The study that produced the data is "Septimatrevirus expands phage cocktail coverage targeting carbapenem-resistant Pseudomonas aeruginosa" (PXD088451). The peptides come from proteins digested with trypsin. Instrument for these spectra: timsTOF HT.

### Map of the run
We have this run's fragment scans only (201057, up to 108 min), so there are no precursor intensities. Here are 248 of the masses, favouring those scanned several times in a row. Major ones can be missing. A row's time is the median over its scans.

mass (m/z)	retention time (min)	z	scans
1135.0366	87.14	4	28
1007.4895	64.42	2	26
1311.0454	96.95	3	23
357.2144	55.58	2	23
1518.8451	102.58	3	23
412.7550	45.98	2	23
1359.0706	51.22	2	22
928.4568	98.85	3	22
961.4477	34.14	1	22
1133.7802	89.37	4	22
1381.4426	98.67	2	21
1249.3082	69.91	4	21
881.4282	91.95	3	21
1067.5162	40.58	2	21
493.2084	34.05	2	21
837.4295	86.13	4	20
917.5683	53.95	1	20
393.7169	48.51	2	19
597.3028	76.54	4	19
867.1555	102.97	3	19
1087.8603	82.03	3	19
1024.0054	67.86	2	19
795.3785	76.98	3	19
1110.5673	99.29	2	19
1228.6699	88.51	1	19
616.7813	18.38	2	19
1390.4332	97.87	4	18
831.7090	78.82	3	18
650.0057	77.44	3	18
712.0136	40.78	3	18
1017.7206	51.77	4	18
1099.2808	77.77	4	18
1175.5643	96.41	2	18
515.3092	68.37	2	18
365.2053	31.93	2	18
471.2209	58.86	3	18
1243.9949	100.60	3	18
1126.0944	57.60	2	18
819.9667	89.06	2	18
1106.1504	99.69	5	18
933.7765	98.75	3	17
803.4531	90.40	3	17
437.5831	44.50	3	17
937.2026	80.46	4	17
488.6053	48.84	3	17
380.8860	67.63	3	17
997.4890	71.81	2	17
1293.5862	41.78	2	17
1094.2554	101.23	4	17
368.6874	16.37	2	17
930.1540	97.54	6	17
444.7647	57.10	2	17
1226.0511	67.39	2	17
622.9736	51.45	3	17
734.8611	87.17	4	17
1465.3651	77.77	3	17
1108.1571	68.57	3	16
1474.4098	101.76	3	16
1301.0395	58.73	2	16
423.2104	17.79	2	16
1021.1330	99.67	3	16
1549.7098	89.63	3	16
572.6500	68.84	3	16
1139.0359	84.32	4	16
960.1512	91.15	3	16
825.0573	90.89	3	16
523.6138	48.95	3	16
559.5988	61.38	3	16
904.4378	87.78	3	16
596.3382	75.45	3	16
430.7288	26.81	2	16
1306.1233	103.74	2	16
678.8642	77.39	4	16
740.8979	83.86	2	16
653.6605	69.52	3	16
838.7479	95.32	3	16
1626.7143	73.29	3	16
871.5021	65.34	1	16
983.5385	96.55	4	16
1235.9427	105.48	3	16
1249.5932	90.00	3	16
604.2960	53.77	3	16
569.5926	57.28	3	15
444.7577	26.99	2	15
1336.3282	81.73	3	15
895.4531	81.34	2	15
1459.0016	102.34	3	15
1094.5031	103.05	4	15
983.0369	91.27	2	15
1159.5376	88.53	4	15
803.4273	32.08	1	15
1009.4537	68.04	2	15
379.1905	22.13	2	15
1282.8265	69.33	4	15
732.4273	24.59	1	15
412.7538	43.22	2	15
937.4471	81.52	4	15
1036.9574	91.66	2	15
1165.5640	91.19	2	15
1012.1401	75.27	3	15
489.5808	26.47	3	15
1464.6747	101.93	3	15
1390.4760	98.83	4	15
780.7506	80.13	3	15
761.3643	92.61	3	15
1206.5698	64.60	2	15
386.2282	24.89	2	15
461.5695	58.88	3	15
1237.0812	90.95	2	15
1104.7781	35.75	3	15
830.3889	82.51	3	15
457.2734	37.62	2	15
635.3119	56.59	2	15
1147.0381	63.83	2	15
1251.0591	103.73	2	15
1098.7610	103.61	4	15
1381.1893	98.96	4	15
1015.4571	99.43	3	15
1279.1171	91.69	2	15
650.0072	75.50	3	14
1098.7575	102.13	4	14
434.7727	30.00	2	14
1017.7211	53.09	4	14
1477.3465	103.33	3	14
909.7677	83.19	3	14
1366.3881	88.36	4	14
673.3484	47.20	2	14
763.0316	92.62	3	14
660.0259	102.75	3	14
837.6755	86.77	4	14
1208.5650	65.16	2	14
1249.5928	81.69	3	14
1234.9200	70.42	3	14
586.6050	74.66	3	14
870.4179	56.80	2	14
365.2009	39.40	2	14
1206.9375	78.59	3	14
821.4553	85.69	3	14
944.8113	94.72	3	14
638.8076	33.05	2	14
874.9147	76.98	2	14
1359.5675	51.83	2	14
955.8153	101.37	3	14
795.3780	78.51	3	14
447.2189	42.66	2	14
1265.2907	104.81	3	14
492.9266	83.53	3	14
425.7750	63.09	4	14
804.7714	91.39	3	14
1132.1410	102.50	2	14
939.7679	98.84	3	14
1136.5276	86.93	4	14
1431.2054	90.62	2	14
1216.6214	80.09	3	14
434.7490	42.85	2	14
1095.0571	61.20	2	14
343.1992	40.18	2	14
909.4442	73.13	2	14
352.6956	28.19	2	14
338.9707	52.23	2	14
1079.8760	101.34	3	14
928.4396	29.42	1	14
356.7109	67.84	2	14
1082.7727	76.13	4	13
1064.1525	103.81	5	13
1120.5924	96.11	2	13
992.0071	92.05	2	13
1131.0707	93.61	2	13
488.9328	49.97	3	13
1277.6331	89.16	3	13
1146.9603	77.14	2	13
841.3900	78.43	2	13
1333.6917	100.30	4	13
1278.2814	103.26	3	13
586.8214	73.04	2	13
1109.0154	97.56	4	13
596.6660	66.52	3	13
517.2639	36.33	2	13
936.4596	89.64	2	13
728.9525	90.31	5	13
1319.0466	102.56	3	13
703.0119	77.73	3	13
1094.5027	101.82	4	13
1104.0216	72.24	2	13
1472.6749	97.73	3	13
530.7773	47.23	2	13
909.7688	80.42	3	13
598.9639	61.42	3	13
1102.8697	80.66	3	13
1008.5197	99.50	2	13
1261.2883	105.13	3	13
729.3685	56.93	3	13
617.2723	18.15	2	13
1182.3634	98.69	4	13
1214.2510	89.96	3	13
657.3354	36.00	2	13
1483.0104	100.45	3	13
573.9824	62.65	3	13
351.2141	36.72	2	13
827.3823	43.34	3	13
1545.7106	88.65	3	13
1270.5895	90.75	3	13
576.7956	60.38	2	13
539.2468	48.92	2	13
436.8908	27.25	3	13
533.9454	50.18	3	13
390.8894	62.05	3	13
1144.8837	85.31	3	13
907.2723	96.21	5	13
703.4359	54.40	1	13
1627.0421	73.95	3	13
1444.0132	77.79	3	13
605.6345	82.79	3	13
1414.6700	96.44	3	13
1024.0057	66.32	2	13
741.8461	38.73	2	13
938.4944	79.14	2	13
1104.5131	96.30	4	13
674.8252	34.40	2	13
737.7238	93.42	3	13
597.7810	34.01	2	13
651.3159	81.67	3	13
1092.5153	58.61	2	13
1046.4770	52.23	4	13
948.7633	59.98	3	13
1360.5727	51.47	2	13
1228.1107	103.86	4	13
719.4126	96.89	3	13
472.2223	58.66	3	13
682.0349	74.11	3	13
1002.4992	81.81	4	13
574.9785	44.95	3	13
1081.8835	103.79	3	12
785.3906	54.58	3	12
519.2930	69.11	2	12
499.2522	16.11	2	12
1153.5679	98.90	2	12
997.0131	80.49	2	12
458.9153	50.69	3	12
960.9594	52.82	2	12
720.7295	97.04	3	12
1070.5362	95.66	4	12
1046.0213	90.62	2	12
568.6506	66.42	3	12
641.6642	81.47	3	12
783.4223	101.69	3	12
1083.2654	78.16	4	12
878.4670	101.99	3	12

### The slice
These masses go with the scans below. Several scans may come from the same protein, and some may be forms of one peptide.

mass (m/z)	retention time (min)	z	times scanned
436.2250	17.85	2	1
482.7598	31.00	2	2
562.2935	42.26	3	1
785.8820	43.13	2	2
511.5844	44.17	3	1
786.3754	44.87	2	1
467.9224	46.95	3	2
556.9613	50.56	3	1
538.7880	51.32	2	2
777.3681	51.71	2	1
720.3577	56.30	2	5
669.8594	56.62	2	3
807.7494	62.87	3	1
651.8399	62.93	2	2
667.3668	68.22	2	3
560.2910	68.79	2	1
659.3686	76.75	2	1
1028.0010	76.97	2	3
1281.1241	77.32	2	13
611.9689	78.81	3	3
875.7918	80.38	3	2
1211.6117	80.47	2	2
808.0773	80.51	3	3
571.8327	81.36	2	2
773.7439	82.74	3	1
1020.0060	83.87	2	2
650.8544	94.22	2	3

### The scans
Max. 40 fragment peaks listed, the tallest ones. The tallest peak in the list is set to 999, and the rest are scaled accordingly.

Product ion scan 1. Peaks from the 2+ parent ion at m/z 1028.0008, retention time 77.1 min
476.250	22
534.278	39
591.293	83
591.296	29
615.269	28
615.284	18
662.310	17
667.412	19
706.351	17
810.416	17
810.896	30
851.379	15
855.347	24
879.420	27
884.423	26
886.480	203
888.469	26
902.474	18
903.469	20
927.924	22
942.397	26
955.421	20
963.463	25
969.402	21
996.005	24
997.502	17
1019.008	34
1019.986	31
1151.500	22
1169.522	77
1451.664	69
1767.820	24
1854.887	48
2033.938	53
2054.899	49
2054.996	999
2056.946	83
Peak labels: 534.28: y4; 591.29: y5 +G; 886.48: y8 +PVV; 810.90: y15++; 1767.82: y16 +F; 884.42: y16++; 1854.89: y17 +S; 927.92: y17++; 855.35: b8; 942.40: b9 +S; 1169.52: b11 +QV; 1151.50: b11-H2O; 996.01: precursor-CH4SO++; 1019.01: precursor-H2O++; 2055.00: precursor
Peptide candidates: {"TVSFM[Oxidation]GSESQVPVVGLMDR": "high"}

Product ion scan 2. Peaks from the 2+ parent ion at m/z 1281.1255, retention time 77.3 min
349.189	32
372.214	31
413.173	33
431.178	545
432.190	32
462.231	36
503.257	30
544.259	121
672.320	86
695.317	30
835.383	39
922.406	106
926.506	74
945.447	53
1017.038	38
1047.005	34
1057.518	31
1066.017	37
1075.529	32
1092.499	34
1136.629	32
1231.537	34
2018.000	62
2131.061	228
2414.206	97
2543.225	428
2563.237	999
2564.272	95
Peak labels: 431.18: y4; 544.26: y5 +L; 672.32: y6 +Q; 835.38: y7 +Y; 922.41: y8 +S; 926.51: b9; 1136.63: b11 +PL; 2018.00: b18; 2131.06: b19 +L; 2414.21: b22 +PAD; 413.17: y4-H2O; 1057.52: b19-NH3++
Peptide candidates: {"AALVDEAQKPLSETWSYQLPADE": "high"}

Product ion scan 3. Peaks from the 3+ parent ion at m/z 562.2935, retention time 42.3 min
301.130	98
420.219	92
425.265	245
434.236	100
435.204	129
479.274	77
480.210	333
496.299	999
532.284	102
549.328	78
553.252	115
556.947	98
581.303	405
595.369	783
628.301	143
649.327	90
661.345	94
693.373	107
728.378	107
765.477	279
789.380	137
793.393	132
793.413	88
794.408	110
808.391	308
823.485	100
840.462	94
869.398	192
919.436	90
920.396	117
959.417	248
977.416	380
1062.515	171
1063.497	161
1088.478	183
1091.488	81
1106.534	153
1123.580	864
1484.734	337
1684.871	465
Peak labels: 425.27: y3 +LHR; 496.30: y4 +A; 595.37: y5 +V; 765.48: y7 +GI; 661.35: y12++; 1484.73: y13 +Y; 793.39: y14++ +T; 920.40: b8; 977.42: b9 +G; 479.27: y4-NH3; 480.21: b9-H2O++; 1684.87: precursor; 301.13: internal YH
Peptide candidates: {"VTYHNM[Oxidation]TGGIVALHR": "very high"}

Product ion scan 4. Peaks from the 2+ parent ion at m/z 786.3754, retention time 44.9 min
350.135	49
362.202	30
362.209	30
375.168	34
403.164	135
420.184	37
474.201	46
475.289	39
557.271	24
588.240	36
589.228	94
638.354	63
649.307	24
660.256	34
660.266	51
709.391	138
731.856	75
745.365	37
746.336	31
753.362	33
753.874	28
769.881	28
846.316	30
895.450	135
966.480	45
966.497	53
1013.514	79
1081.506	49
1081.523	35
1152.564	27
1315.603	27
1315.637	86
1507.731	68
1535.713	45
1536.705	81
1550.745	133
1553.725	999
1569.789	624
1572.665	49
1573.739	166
Peak labels: 362.20: y3 +QSK; 475.29: y4 +L; 638.35: y5 +Y; 709.39: y6 +A; 895.45: y8 +N[Deamidated]A; 966.50: y9 +A; 1081.52: y10 +D; 1152.56: y11 +A; 1315.60: y12 +Y; 420.18: b3 +QQY; 649.31: y12-H2O++; 403.16: b3-NH3; 474.20: b4-NH3; 588.24: b5-H2O; 589.23: b5-NH3; 660.27: b6-NH3; 846.32: b8-NH3; 350.14: internal YAD
Peptide candidates: {"QQYADAN[Deamidated]AAYLQSK": "high"}

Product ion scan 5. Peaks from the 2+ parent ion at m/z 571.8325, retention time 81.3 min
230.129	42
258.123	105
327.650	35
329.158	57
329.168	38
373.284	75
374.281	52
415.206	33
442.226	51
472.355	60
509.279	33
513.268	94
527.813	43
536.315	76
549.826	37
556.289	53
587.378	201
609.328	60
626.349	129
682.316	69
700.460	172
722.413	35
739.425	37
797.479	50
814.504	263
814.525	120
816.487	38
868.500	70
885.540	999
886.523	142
Peak labels: 373.28: y3 +LLK; 472.36: y4 +V; 587.38: y5 +D; 700.46: y6 +I; 814.50: y7 +N; 885.54: y8 +A; 536.32: y9++ +W; 258.12: b2 +AW; 329.16: b3 +A; 556.29: b5 +NI; 797.48: y7-NH3; 230.13: a2
Peptide candidates: {"AWANIDVLLK": "very high"}

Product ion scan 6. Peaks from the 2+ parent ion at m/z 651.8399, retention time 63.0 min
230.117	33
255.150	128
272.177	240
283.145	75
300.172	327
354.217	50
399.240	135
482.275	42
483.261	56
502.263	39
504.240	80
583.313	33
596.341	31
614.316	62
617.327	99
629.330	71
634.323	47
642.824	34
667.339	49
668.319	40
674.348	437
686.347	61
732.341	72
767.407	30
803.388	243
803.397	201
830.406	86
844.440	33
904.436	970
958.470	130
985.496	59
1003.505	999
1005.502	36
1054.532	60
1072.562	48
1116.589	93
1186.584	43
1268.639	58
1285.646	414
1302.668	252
Peak labels: 504.24: y5; 617.33: y6 +L; 674.35: y7 +G; 803.39: y8 +E; 904.44: y9 +T; 1003.51: y10 +V; 1116.59: y11 +L; 300.17: b2 +WL; 399.24: b3 +V; 629.33: b5 +TE; 686.35: b6 +G; 985.50: y10-H2O; 482.28: b4-H2O; 272.18: a2; 1302.67: precursor
Peptide candidates: {"WLVTEGLNAGDK": "very high"}

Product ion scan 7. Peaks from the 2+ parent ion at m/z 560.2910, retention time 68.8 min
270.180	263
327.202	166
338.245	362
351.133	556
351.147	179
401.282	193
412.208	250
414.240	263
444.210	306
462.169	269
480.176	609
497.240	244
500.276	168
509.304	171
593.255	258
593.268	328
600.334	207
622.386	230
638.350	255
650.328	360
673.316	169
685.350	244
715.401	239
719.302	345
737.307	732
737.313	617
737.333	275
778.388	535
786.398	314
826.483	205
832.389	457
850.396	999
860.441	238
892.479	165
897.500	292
Peak labels: 351.13: y4; 480.18: y5 +E; 593.26: y6 +L; 737.31: y8 +GS; 850.40: y9 +I; 270.18: b3 +GLV; 897.50: b10; 462.17: y5-H2O; 673.32: y8-CH4SO; 719.30: y8-H2O; 786.40: y9-CH4SO; 832.39: y9-H2O; 509.30: b6-H2O; 622.39: b7-H2O
Peptide candidates: {"GLVIGSLEGAGM[Oxidation]": "very high"}

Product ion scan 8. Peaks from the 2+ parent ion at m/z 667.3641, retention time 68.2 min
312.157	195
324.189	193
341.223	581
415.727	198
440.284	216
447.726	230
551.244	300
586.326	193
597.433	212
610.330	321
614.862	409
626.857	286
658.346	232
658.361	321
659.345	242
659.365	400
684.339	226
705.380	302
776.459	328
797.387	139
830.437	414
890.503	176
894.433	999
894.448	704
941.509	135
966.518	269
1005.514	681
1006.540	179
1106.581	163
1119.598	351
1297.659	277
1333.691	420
Peak labels: 551.24: y4; 797.39: y6 +FV; 894.43: y7 +P; 447.73: y7++; 1106.58: y9 +LV; 341.22: b3 +QVL; 440.28: b4 +V; 830.44: y7-CH4SO; 324.19: b3-NH3; 658.36: precursor-H2O++
Peptide candidates: {"QVLVPFVEQM[Oxidation]K": "very high"}

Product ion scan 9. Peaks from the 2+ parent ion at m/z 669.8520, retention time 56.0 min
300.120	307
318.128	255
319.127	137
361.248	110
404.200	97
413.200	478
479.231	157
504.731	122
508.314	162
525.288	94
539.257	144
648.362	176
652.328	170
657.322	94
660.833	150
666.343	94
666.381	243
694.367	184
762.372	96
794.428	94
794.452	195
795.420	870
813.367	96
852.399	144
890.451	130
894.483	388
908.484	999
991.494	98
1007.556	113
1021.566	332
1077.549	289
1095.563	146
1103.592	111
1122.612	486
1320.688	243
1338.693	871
Peak labels: 361.25: y3 +TLK; 508.31: y4 +F; 666.38: y6 +SA; 794.45: y7 +Q; 908.48: y8 +N; 1021.57: y9 +I; 1122.61: y10 +T; 318.13: b3 +SET; 648.36: y6-H2O; 300.12: b3-H2O; 413.20: b4-H2O; 813.37: b8-H2O; 660.83: precursor-H2O++; 1338.69: precursor
Peptide candidates: {"SETINQSAFTLK": "very high"}

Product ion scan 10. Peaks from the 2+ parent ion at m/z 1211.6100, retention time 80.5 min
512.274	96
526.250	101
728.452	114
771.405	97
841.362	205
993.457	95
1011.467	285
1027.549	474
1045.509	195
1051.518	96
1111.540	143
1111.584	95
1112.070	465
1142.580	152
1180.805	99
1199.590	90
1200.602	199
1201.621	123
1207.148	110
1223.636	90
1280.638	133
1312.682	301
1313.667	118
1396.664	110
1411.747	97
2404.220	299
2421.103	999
Peak labels: 728.45: y8; 1027.55: y11 +PDS; 1142.58: y12 +D; 1199.59: y13 +G; 1312.68: y14 +L; 1411.75: y15 +V; 1111.58: y23++; 841.36: b8; 1011.47: b10 +GL; 1223.64: b12 +VL; 1280.64: b13 +G; 993.46: b10-H2O; 526.25: internal PLEAD
Peptide candidates: {"AEPLEADDGLVLGDPDSAVGLAAAR": "high"}

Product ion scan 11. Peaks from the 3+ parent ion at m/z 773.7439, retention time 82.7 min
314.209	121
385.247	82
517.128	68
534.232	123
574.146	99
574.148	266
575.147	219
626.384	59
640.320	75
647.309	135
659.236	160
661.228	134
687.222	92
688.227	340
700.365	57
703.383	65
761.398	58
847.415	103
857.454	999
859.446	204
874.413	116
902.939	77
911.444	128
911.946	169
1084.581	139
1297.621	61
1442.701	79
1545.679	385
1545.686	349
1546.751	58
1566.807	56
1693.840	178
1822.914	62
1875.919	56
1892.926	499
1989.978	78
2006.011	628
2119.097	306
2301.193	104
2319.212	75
Peak labels: 640.32: y5; 1693.84: y15; 847.42: y15++; 911.44: y16++ +Q; 1892.93: y17 +A; 2006.01: y18 +L; 2119.10: y19 +L; 314.21: b3 +SLL; 626.38: b6 +LAQ; 1566.81: b15; 1546.75: y14-H2O; 902.94: y16-NH3++; 1875.92: y17-NH3; 2319.21: precursor; 911.95: y16++ 13C
Peptide candidates: {"SLLLAQEDVGNALNQLAEHQR": "high"}

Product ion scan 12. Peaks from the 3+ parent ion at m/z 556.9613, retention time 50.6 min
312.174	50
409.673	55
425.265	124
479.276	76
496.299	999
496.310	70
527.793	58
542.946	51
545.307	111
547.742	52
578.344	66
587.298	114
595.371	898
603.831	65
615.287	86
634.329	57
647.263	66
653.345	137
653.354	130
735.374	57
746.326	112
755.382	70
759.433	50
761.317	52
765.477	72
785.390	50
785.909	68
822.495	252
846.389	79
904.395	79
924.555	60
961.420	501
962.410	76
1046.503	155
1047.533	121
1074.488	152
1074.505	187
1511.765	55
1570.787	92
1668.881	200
Compared with scan 3, this peptide measures about 16.00 Da lighter. The peaks in common include that scan's y3, y4, y5 and y7. Moved by the same mass, divided by the ion's charge: that scan's b8 to 904.40, b9 to 961.42, y12++ to 653.35, y14++ to 785.39.
Peak labels: 312.17: y2 +HR; 425.27: y3 +L; 496.30: y4 +A; 595.37: y5 +V; 765.48: y7 +GI; 822.50: y8 +G; 527.79: y10++ +MT; 653.35: y12++ +HN; 785.39: y14++ +TY; 615.29: b5; 746.33: b6 +M; 904.40: b8 +TG; 961.42: b9 +G; 1074.51: b10 +I; 587.30: b11++ +V; 479.28: y4-NH3; 578.34: y5-NH3; 1046.50: a10
Peptide candidates: {"VTYHNMTGGIVALHR": "very high"}

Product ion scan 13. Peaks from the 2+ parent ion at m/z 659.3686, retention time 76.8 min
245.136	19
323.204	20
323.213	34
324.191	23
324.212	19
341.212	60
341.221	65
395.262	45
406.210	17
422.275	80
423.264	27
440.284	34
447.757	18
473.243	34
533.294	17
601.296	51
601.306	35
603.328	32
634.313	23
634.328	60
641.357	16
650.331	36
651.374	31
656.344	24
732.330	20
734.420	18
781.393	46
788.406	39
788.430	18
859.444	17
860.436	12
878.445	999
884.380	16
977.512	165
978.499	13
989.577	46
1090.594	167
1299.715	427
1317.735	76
Compared with scan 8, this peptide measures about 15.99 Da lighter. The peaks in common include scan 8's b3 and b4. Shifted by that mass: that scan's y6 to 781.39, y7 to 878.45, y9 to 1090.59.
Peak labels: 406.21: y3 +QMK; 634.33: y5 +VE; 781.39: y6 +F; 878.45: y7 +P; 977.51: y8 +V; 1090.59: y9 +L; 341.22: b3 +QVL; 440.28: b4 +V; 860.44: y7-H2O; 323.20: b3-H2O; 324.19: b3-NH3; 422.28: b4-H2O; 423.26: b4-NH3; 473.24: internal PFVE; 601.30: internal PFVEQ
Peptide candidates: {"QVLVPFVEQMK": "very high"}

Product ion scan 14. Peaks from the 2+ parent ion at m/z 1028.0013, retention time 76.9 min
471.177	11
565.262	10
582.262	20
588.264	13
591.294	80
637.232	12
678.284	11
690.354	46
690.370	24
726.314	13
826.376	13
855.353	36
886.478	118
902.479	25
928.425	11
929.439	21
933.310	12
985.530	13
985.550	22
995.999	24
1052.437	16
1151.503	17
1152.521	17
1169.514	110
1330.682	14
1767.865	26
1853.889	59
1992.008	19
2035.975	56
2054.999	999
Same precursor as scan 1 and at about the same time. The peaks in common include scan 1's b8, b11, y5 and y8.
Peak labels: 591.29: y5; 690.35: y6 +V; 886.48: y8 +PV; 985.55: y9 +V; 1767.87: y16; 582.26: b5; 726.31: b7 +GS; 855.35: b8 +E; 1169.51: b11 +SQV; 1052.44: b10-H2O; 1151.50: b11-H2O; 996.00: precursor-CH4SO++; 2055.00: precursor
Peptide candidates: {"TVSFM[Oxidation]GSESQVPVVGLMDR": "high"}

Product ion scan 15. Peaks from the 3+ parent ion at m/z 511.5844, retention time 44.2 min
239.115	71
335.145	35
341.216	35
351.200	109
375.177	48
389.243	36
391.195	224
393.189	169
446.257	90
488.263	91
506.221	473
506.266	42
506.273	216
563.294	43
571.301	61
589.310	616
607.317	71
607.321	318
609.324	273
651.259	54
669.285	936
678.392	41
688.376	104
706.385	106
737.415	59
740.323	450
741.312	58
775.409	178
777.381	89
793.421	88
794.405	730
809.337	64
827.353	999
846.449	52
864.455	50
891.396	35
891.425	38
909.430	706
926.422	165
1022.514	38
Peak labels: 391.20: y3 +TDR; 506.22: y4 +D; 669.29: y5 +Y; 335.15: y5++; 740.32: y6 +A; 827.35: y7 +S; 926.42: y8 +V; 239.12: b2 +HT; 393.19: b4 +PG; 506.27: b5 +I; 607.32: b6 +T; 706.39: b7 +V; 793.42: b8 +S; 864.46: b9 +A; 809.34: y7-H2O; 375.18: b4-H2O; 488.26: b5-H2O; 589.31: b6-H2O; 688.38: b7-H2O; 775.41: b8-H2O; 846.45: b9-H2O; 678.39: a7
Peptide candidates: {"HTPGITVSAYDTDR": "very high"}

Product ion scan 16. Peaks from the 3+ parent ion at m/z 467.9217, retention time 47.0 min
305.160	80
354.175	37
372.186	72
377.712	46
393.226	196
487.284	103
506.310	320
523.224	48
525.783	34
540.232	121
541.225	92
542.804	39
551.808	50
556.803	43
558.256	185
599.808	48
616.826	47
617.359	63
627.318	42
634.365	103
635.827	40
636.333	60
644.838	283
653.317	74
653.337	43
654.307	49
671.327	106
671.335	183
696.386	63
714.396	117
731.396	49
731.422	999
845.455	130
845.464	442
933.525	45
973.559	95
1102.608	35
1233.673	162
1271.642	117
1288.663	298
Peak labels: 393.23: y3 +AFR; 506.31: y4 +L; 634.37: y5 +Q; 731.42: y6 +P; 845.46: y7 +N; 973.56: y8 +K; 487.28: y8++; 1102.61: y9 +E; 551.81: y9++; 1288.66: y11 +GE; 644.84: y11++; 671.34: b6; 305.16: y2-NH3; 714.40: y6-NH3; 542.80: y9-H2O++; 1271.64: y11-NH3; 635.83: y11-H2O++; 654.31: b6-NH3; 354.18: internal EKN-H2O; 372.19: internal EKN; 636.33: y11-H2O++ 13C
Peptide candidates: {"LGEEKNPQLAFR": "very high"}

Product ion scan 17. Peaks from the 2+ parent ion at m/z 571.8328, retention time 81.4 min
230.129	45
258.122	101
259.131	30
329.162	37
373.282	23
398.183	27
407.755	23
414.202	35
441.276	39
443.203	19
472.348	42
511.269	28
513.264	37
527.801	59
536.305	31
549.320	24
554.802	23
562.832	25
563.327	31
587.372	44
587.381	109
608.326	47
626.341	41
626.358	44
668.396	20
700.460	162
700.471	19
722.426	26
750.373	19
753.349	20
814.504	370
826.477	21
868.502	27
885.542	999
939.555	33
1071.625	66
Same precursor as scan 5 and at about the same time. Shared peaks include that scan's b3, y3, y4, y5, y6, y7, y8 and y9++.
Peak labels: 373.28: y3 +LLK; 472.35: y4 +V; 587.37: y5 +D; 700.46: y6 +I; 814.50: y7 +N; 407.76: y7++; 885.54: y8 +A; 1071.63: y9 +W; 536.31: y9++; 258.12: b2 +AW; 329.16: b3 +A; 443.20: b4 +N; 868.50: y8-NH3; 527.80: y9-NH3++; 753.35: b7-NH3; 230.13: a2; 562.83: precursor-H2O++; 563.33: precursor-NH3++
Peptide candidates: {"AWANIDVLLK": "very high"}

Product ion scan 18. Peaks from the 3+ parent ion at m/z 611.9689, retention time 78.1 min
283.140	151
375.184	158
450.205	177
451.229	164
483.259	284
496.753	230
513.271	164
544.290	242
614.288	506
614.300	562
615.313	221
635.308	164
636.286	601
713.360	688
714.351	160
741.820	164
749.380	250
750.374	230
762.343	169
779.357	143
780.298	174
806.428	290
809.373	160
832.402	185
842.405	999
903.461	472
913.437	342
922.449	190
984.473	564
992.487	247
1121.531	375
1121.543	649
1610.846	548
Peak labels: 451.23: y3 +FER; 614.29: y4 +Y; 713.36: y5 +V; 842.41: y6 +E; 913.44: y7 +A; 984.47: y8 +A; 450.21: b4; 636.29: b5 +W; 749.38: b6 +I; 375.18: b6++; 992.49: b9 +TAA; 496.75: b9++; 1121.54: b10 +E; 832.40: b7-H2O; 903.46: b8-H2O
Peptide candidates: {"SHPQWITAAEVYFER": "very high"}

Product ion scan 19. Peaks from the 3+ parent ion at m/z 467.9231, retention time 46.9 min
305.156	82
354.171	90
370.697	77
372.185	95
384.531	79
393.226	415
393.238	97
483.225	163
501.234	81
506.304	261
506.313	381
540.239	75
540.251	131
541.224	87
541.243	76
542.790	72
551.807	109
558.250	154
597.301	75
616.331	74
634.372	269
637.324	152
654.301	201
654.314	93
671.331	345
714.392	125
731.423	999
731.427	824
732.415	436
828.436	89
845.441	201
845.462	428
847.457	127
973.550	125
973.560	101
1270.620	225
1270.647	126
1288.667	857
Same precursor as scan 16 and at about the same time. The peaks in common include scan 16's y3, y4, y5, y6, y7, y8, y9++ and y11.
Peak labels: 393.23: y3 +AFR; 506.31: y4 +L; 634.37: y5 +Q; 731.42: y6 +P; 845.46: y7 +N; 973.56: y8 +K; 551.81: y9++ +E; 616.33: y10++ +E; 1288.67: y11 +G; 671.33: b6; 305.16: y2-NH3; 714.39: y6-NH3; 828.44: y7-NH3; 1270.65: y11-H2O; 654.31: b6-NH3; 501.23: internal EEKN
Peptide candidates: {"LGEEKNPQLAFR": "very high"}

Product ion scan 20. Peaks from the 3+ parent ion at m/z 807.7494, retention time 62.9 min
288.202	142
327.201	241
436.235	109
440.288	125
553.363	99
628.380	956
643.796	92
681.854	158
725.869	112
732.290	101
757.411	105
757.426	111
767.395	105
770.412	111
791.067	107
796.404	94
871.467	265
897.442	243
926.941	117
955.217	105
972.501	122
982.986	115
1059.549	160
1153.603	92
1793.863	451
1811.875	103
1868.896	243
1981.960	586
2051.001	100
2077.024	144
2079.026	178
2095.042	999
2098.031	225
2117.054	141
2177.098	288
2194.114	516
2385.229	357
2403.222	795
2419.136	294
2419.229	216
Peak labels: 288.20: y2 +IR; 628.38: y6; 757.43: y7 +E; 871.47: y8 +N; 436.24: y8++; 972.50: y9 +T; 1059.55: y10 +S; 1811.88: y17; 1868.90: y18 +G; 1981.96: y19 +I; 2095.04: y20 +I; 2194.11: y21 +V; 327.20: b3 +NLV; 440.29: b4 +I; 553.36: b5 +I; 681.85: b13++; 1793.86: b17; 897.44: b17++; 982.99: y19-NH3++; 2077.02: y20-H2O; 2177.10: y21-NH3; 767.40: b15-NH3++; 2117.05: b21-NH3
Peptide candidates: {"NLVIIGGHVTDNESTNEPSGVIR": "very high"}

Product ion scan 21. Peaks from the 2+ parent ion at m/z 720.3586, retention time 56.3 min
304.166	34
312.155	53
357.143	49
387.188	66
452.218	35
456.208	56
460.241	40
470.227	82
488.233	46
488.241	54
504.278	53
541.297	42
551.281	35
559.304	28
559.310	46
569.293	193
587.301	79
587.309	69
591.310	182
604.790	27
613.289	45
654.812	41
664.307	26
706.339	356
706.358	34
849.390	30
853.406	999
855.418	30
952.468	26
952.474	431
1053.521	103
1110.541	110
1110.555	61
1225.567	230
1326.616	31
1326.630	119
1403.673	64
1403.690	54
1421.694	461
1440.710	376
Peak labels: 304.17: y2 +ER; 504.28: y4 +SI; 591.31: y5 +S; 706.34: y6 +D; 853.41: y7 +F; 952.47: y8 +V; 1053.52: y9 +T; 1110.54: y10 +G; 1225.57: y11 +D; 613.29: y11++; 1326.62: y12 +T; 387.19: b4; 488.23: b5 +T; 587.30: b6 +V; 849.39: b8 +FD; 654.81: y12-H2O++; 312.16: b3-H2O; 470.23: b5-H2O; 569.29: b6-H2O; 460.24: a5; 559.31: a6
Peptide candidates: {"LTDGTVFDSSIER": "very high"}

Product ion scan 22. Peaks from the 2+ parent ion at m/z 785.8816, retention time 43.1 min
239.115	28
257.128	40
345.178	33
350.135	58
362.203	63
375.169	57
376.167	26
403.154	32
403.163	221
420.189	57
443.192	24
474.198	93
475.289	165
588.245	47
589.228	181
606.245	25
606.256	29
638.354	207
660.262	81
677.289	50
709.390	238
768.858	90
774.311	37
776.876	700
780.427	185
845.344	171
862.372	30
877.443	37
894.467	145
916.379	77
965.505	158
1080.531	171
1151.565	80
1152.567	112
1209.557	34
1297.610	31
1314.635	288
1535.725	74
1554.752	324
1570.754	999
Compared with scan 4, this peptide measures about 0.99 Da lighter. Shared peaks include scan 4's b3, y3, y4, y5 and y6. Shifted by that mass: that scan's y8 to 894.47, y9 to 965.51, y10 to 1080.53, y11 to 1151.57, y12 to 1314.64.
Peak labels: 362.20: y3 +QSK; 475.29: y4 +L; 638.35: y5 +Y; 709.39: y6 +A; 780.43: y7 +A; 894.47: y8 +N; 965.51: y9 +A; 1080.53: y10 +D; 1151.57: y11 +A; 1314.64: y12 +Y; 257.13: b2 +QQ; 420.19: b3 +Y; 606.26: b5 +AD; 677.29: b6 +A; 862.37: b8 +NA; 1209.56: b11 +AYL; 345.18: y3-NH3; 877.44: y8-NH3; 1297.61: y12-NH3; 239.12: b2-H2O; 403.16: b3-NH3; 474.20: b4-NH3; 588.25: b5-H2O; 589.23: b5-NH3; 660.26: b6-NH3; 774.31: b7-NH3; 845.34: b8-NH3; 916.38: b9-NH3; 776.88: precursor-H2O++; 1570.75: precursor; 350.14: internal YAD; 1152.57: y11 13C
Peptide candidates: {"QQYADANAAYLQSK": "very high"}

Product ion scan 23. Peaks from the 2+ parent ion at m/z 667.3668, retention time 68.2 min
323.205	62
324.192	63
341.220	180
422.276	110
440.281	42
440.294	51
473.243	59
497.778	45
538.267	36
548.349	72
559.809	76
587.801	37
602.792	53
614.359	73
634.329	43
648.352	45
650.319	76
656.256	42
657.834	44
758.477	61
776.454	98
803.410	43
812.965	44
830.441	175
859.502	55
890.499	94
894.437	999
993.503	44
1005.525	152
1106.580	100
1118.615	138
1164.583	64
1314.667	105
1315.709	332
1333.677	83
Same precursor as scan 8 and at about the same time. Recurring here: scan 8's b3, b4, y7 and y9.
Peak labels: 650.32: y5; 894.44: y7 +PF; 993.50: y8 +V; 1106.58: y9 +L; 341.22: b3 +QVL; 440.28: b4 +V; 830.44: y7-CH4SO; 323.21: b3-H2O; 324.19: b3-NH3; 422.28: b4-H2O
Peptide candidates: {"QVLVPFVEQM[Oxidation]K": "high"}

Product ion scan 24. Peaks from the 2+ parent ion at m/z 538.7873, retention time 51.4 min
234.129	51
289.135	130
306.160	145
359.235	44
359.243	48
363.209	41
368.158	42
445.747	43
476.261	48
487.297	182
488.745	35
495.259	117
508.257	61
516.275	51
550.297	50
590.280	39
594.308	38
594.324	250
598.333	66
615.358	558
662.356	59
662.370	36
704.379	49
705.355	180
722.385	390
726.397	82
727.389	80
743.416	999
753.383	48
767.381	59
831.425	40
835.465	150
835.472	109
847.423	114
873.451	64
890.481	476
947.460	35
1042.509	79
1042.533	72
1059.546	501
Peak labels: 359.24: y3 +LAR; 487.30: y4 +Q; 615.36: y5 +Q; 743.42: y6 +Q; 890.48: y7 +F; 445.75: y7++; 590.28: b4; 831.43: b6 +QL; 598.33: y5-NH3; 726.40: y6-NH3; 873.45: y7-NH3; 306.16: a2
Peptide candidates: {"WFQQQLAR": "very high"}

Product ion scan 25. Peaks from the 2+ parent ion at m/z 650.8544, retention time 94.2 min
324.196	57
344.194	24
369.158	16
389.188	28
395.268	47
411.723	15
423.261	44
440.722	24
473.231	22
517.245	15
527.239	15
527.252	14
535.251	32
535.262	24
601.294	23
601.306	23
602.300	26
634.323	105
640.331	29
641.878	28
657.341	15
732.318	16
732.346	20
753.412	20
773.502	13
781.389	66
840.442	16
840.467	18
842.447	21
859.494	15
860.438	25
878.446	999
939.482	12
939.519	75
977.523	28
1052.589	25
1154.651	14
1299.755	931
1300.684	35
Compared with scan 13, the neutral mass is about 17.03 Da lighter. Shared peaks include that scan's y5, y6, y7 and y8. Moved by the same mass: scan 13's b3 to 324.20, b4 to 423.26.
Peak labels: 535.25: y4; 634.32: y5 +V; 781.39: y6 +F; 878.45: y7 +P; 977.52: y8 +V; 324.20: b3 +[Gln->pyro-Glu]-QVL; 423.26: b4 +V; 389.19: y3-NH3; 517.25: y4-H2O; 860.44: y7-H2O; 395.27: a4; 344.19: internal VPF
Peptide candidates: {"[Gln->pyro-Glu]-QVLVPFVEQMK": "very high"}

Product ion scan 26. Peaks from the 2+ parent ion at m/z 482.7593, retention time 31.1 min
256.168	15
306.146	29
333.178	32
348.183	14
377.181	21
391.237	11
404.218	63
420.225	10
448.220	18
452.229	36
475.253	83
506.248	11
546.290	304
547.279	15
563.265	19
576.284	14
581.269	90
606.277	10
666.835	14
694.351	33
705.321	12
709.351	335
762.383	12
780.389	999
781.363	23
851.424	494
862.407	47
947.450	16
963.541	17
Peak labels: 333.18: y3 +GEK; 404.22: y4 +A; 475.25: y5 +A; 546.29: y6 +A; 709.35: y7 +Y; 780.39: y8 +A; 851.42: y9 +A; 256.17: b3 +IAA; 762.38: y8-H2O; 306.15: internal AAY; 377.18: internal AAYA
Peptide candidates: {"IAAYAAAGEK": "very high"}

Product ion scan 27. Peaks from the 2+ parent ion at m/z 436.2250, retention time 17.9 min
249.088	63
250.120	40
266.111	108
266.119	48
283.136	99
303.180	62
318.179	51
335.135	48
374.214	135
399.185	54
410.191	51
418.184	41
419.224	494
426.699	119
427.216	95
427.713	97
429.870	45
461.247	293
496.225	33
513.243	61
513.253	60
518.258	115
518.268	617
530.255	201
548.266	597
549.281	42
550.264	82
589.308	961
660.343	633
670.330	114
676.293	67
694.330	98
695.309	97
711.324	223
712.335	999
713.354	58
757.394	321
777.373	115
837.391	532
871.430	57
Peak labels: 303.18: y3 +GAR; 374.21: y4 +A; 461.25: y5 +S; 518.27: y6 +G; 589.31: y7 +A; 660.34: y8 +A; 757.39: y9 +P; 283.14: b3 +NPA; 266.11: b3-NH3; 427.22: precursor-H2O++; 427.71: precursor-NH3++
Peptide candidates: {"NPAAGSAGAR": "very high"}

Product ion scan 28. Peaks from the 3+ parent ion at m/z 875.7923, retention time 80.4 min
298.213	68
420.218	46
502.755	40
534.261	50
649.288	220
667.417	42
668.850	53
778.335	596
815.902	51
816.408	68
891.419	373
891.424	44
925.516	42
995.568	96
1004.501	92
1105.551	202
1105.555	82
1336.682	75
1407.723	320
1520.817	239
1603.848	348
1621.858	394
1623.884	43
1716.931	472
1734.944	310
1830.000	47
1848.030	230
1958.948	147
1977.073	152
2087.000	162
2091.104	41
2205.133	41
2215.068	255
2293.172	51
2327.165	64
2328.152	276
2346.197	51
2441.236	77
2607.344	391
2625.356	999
Peak labels: 420.22: y4; 534.26: y5 +N; 649.29: y6 +D; 778.34: y7 +E; 891.42: y8 +L; 1004.50: y9 +L; 502.76: y9++; 1105.55: y10 +T; 815.90: y15++; 1958.95: y18 +DGR; 2087.00: y19 +Q; 2215.07: y20 +Q; 2328.15: y21 +L; 2441.24: y22 +L; 298.21: b3 +ALL; 667.42: b6 +LQQ; 995.57: b9 +DGR; 1336.68: b12 +PDE; 668.85: b12++; 1407.72: b13 +A; 1520.82: b14 +L; 1621.86: b15 +T; 1734.94: b16 +L; 1848.03: b17 +L; 1977.07: b18 +E; 2293.17: b21 +DNS; 1603.85: b15-H2O; 1716.93: b16-H2O; 1830.00: b17-H2O; 2346.20: b22-H2O; 2625.36: precursor; 816.41: y15++ 13C
Peptide candidates: {"ALLLQQDGRPDEALTLLEDNSASR": "very high"}

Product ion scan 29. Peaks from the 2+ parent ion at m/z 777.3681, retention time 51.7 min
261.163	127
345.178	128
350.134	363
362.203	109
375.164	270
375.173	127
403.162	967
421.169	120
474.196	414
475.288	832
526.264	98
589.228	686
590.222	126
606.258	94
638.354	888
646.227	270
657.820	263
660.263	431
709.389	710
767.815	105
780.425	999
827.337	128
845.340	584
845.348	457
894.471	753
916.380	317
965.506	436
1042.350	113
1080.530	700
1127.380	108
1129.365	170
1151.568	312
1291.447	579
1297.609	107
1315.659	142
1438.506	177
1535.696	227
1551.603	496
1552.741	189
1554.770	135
Against scan 22, the neutral mass is about 17.03 Da lighter. Shared peaks include scan 22's y4, y5, y6, y7, y8, y9, y10 and y11. Shifted by that mass: that scan's b3 to 403.16, b5 to 589.23, b6 to 660.26, b8 to 845.34.
Peak labels: 362.20: y3 +QSK; 475.29: y4 +L; 638.35: y5 +Y; 709.39: y6 +A; 780.43: y7 +A; 894.47: y8 +N; 965.51: y9 +A; 1080.53: y10 +D; 1151.57: y11 +A; 657.82: y12++ +Y; 403.16: b3 +[Gln->pyro-Glu]-QQY; 474.20: b4 +A; 589.23: b5 +D; 660.26: b6 +A; 845.34: b8 +NA; 916.38: b9 +A; 345.18: y3-NH3; 1297.61: y12-NH3; 827.34: b8-H2O; 375.16: a3; 350.13: internal YAD; 421.17: internal YADA
Peptide candidates: {"[Gln->pyro-Glu]-QQYADANAAYLQSK": "very high"}

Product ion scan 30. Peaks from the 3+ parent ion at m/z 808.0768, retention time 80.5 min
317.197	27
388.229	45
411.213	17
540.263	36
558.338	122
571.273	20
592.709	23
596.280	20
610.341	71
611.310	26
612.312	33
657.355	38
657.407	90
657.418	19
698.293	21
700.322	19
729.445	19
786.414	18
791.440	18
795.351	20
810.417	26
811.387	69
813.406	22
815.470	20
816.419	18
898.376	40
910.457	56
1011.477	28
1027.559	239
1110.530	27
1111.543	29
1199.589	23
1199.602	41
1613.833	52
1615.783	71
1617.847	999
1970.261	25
The same neutral mass as scan 10, at another charge and at about the same time. Recurring here: scan 10's b10, y11 and y13.
Peak labels: 317.20: y3 +AAR; 388.23: y4 +A; 558.34: y6 +GL; 657.41: y7 +V; 815.47: y9 +SA; 1027.56: y11 +PD; 1199.60: y13 +GD; 791.44: y17++; 540.26: b5; 611.31: b6 +A; 898.38: b9 +DDG; 1011.48: b10 +L; 1110.53: b11 +V
Peptide candidates: {"AEPLEADDGLVLGDPDSAVGLAAAR": "very high"}

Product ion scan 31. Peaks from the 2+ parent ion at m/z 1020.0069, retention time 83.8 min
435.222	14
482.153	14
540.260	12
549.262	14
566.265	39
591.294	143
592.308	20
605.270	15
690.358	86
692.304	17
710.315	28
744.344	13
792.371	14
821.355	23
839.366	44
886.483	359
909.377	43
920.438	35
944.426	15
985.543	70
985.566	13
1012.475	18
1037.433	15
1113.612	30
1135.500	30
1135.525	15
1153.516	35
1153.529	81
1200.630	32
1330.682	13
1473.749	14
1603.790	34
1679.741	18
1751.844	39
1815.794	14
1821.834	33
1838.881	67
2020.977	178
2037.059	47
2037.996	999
Relative to scan 1, this peptide measures about 15.99 Da lighter. Recurring here: scan 1's y5 and y8. Moved by the same mass: that scan's b8 to 839.37, b11 to 1153.52, y16 to 1751.84, y17 to 1838.88.
Peak labels: 591.29: y5; 690.36: y6 +V; 886.48: y8 +PV; 985.54: y9 +V; 1113.61: y10 +Q; 1200.63: y11 +S; 1473.75: y14 +GSE; 1751.84: y16 +FM; 1838.88: y17 +S; 435.22: b4; 566.27: b5 +M; 710.32: b7 +GS; 839.37: b8 +E; 1153.52: b11 +SQV; 592.31: y11-NH3++; 1821.83: y17-NH3; 605.27: b6-H2O; 692.30: b7-H2O; 821.36: b8-H2O; 1037.43: b10-NH3; 1135.50: b11-H2O
Peptide candidates: {"TVSFMGSESQVPVVGLMDR": "very high"}

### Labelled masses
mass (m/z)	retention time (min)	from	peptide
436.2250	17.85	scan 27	NPAAGSAGAR
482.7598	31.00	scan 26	IAAYAAAGEK
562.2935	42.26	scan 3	VTYHNM[Oxidation]TGGIVALHR
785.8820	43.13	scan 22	QQYADANAAYLQSK
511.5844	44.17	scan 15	HTPGITVSAYDTDR
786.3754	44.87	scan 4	QQYADAN[Deamidated]AAYLQSK
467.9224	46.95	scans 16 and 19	LGEEKNPQLAFR
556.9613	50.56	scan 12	VTYHNMTGGIVALHR
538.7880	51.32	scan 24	WFQQQLAR
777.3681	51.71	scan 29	[Gln->pyro-Glu]-QQYADANAAYLQSK
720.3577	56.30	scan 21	LTDGTVFDSSIER
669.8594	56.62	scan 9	SETINQSAFTLK
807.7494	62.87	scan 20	NLVIIGGHVTDNESTNEPSGVIR
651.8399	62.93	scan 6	WLVTEGLNAGDK
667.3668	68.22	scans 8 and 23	QVLVPFVEQM[Oxidation]K
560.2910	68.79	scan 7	GLVIGSLEGAGM[Oxidation]
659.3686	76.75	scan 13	QVLVPFVEQMK
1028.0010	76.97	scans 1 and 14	TVSFM[Oxidation]GSESQVPVVGLMDR
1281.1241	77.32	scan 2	AALVDEAQKPLSETWSYQLPADE
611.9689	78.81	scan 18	SHPQWITAAEVYFER
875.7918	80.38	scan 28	ALLLQQDGRPDEALTLLEDNSASR
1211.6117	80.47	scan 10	AEPLEADDGLVLGDPDSAVGLAAAR
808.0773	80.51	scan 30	AEPLEADDGLVLGDPDSAVGLAAAR
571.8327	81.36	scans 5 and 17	AWANIDVLLK
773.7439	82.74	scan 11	SLLLAQEDVGNALNQLAEHQR
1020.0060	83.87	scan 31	TVSFMGSESQVPVVGLMDR
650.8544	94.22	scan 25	[Gln->pyro-Glu]-QVLVPFVEQMK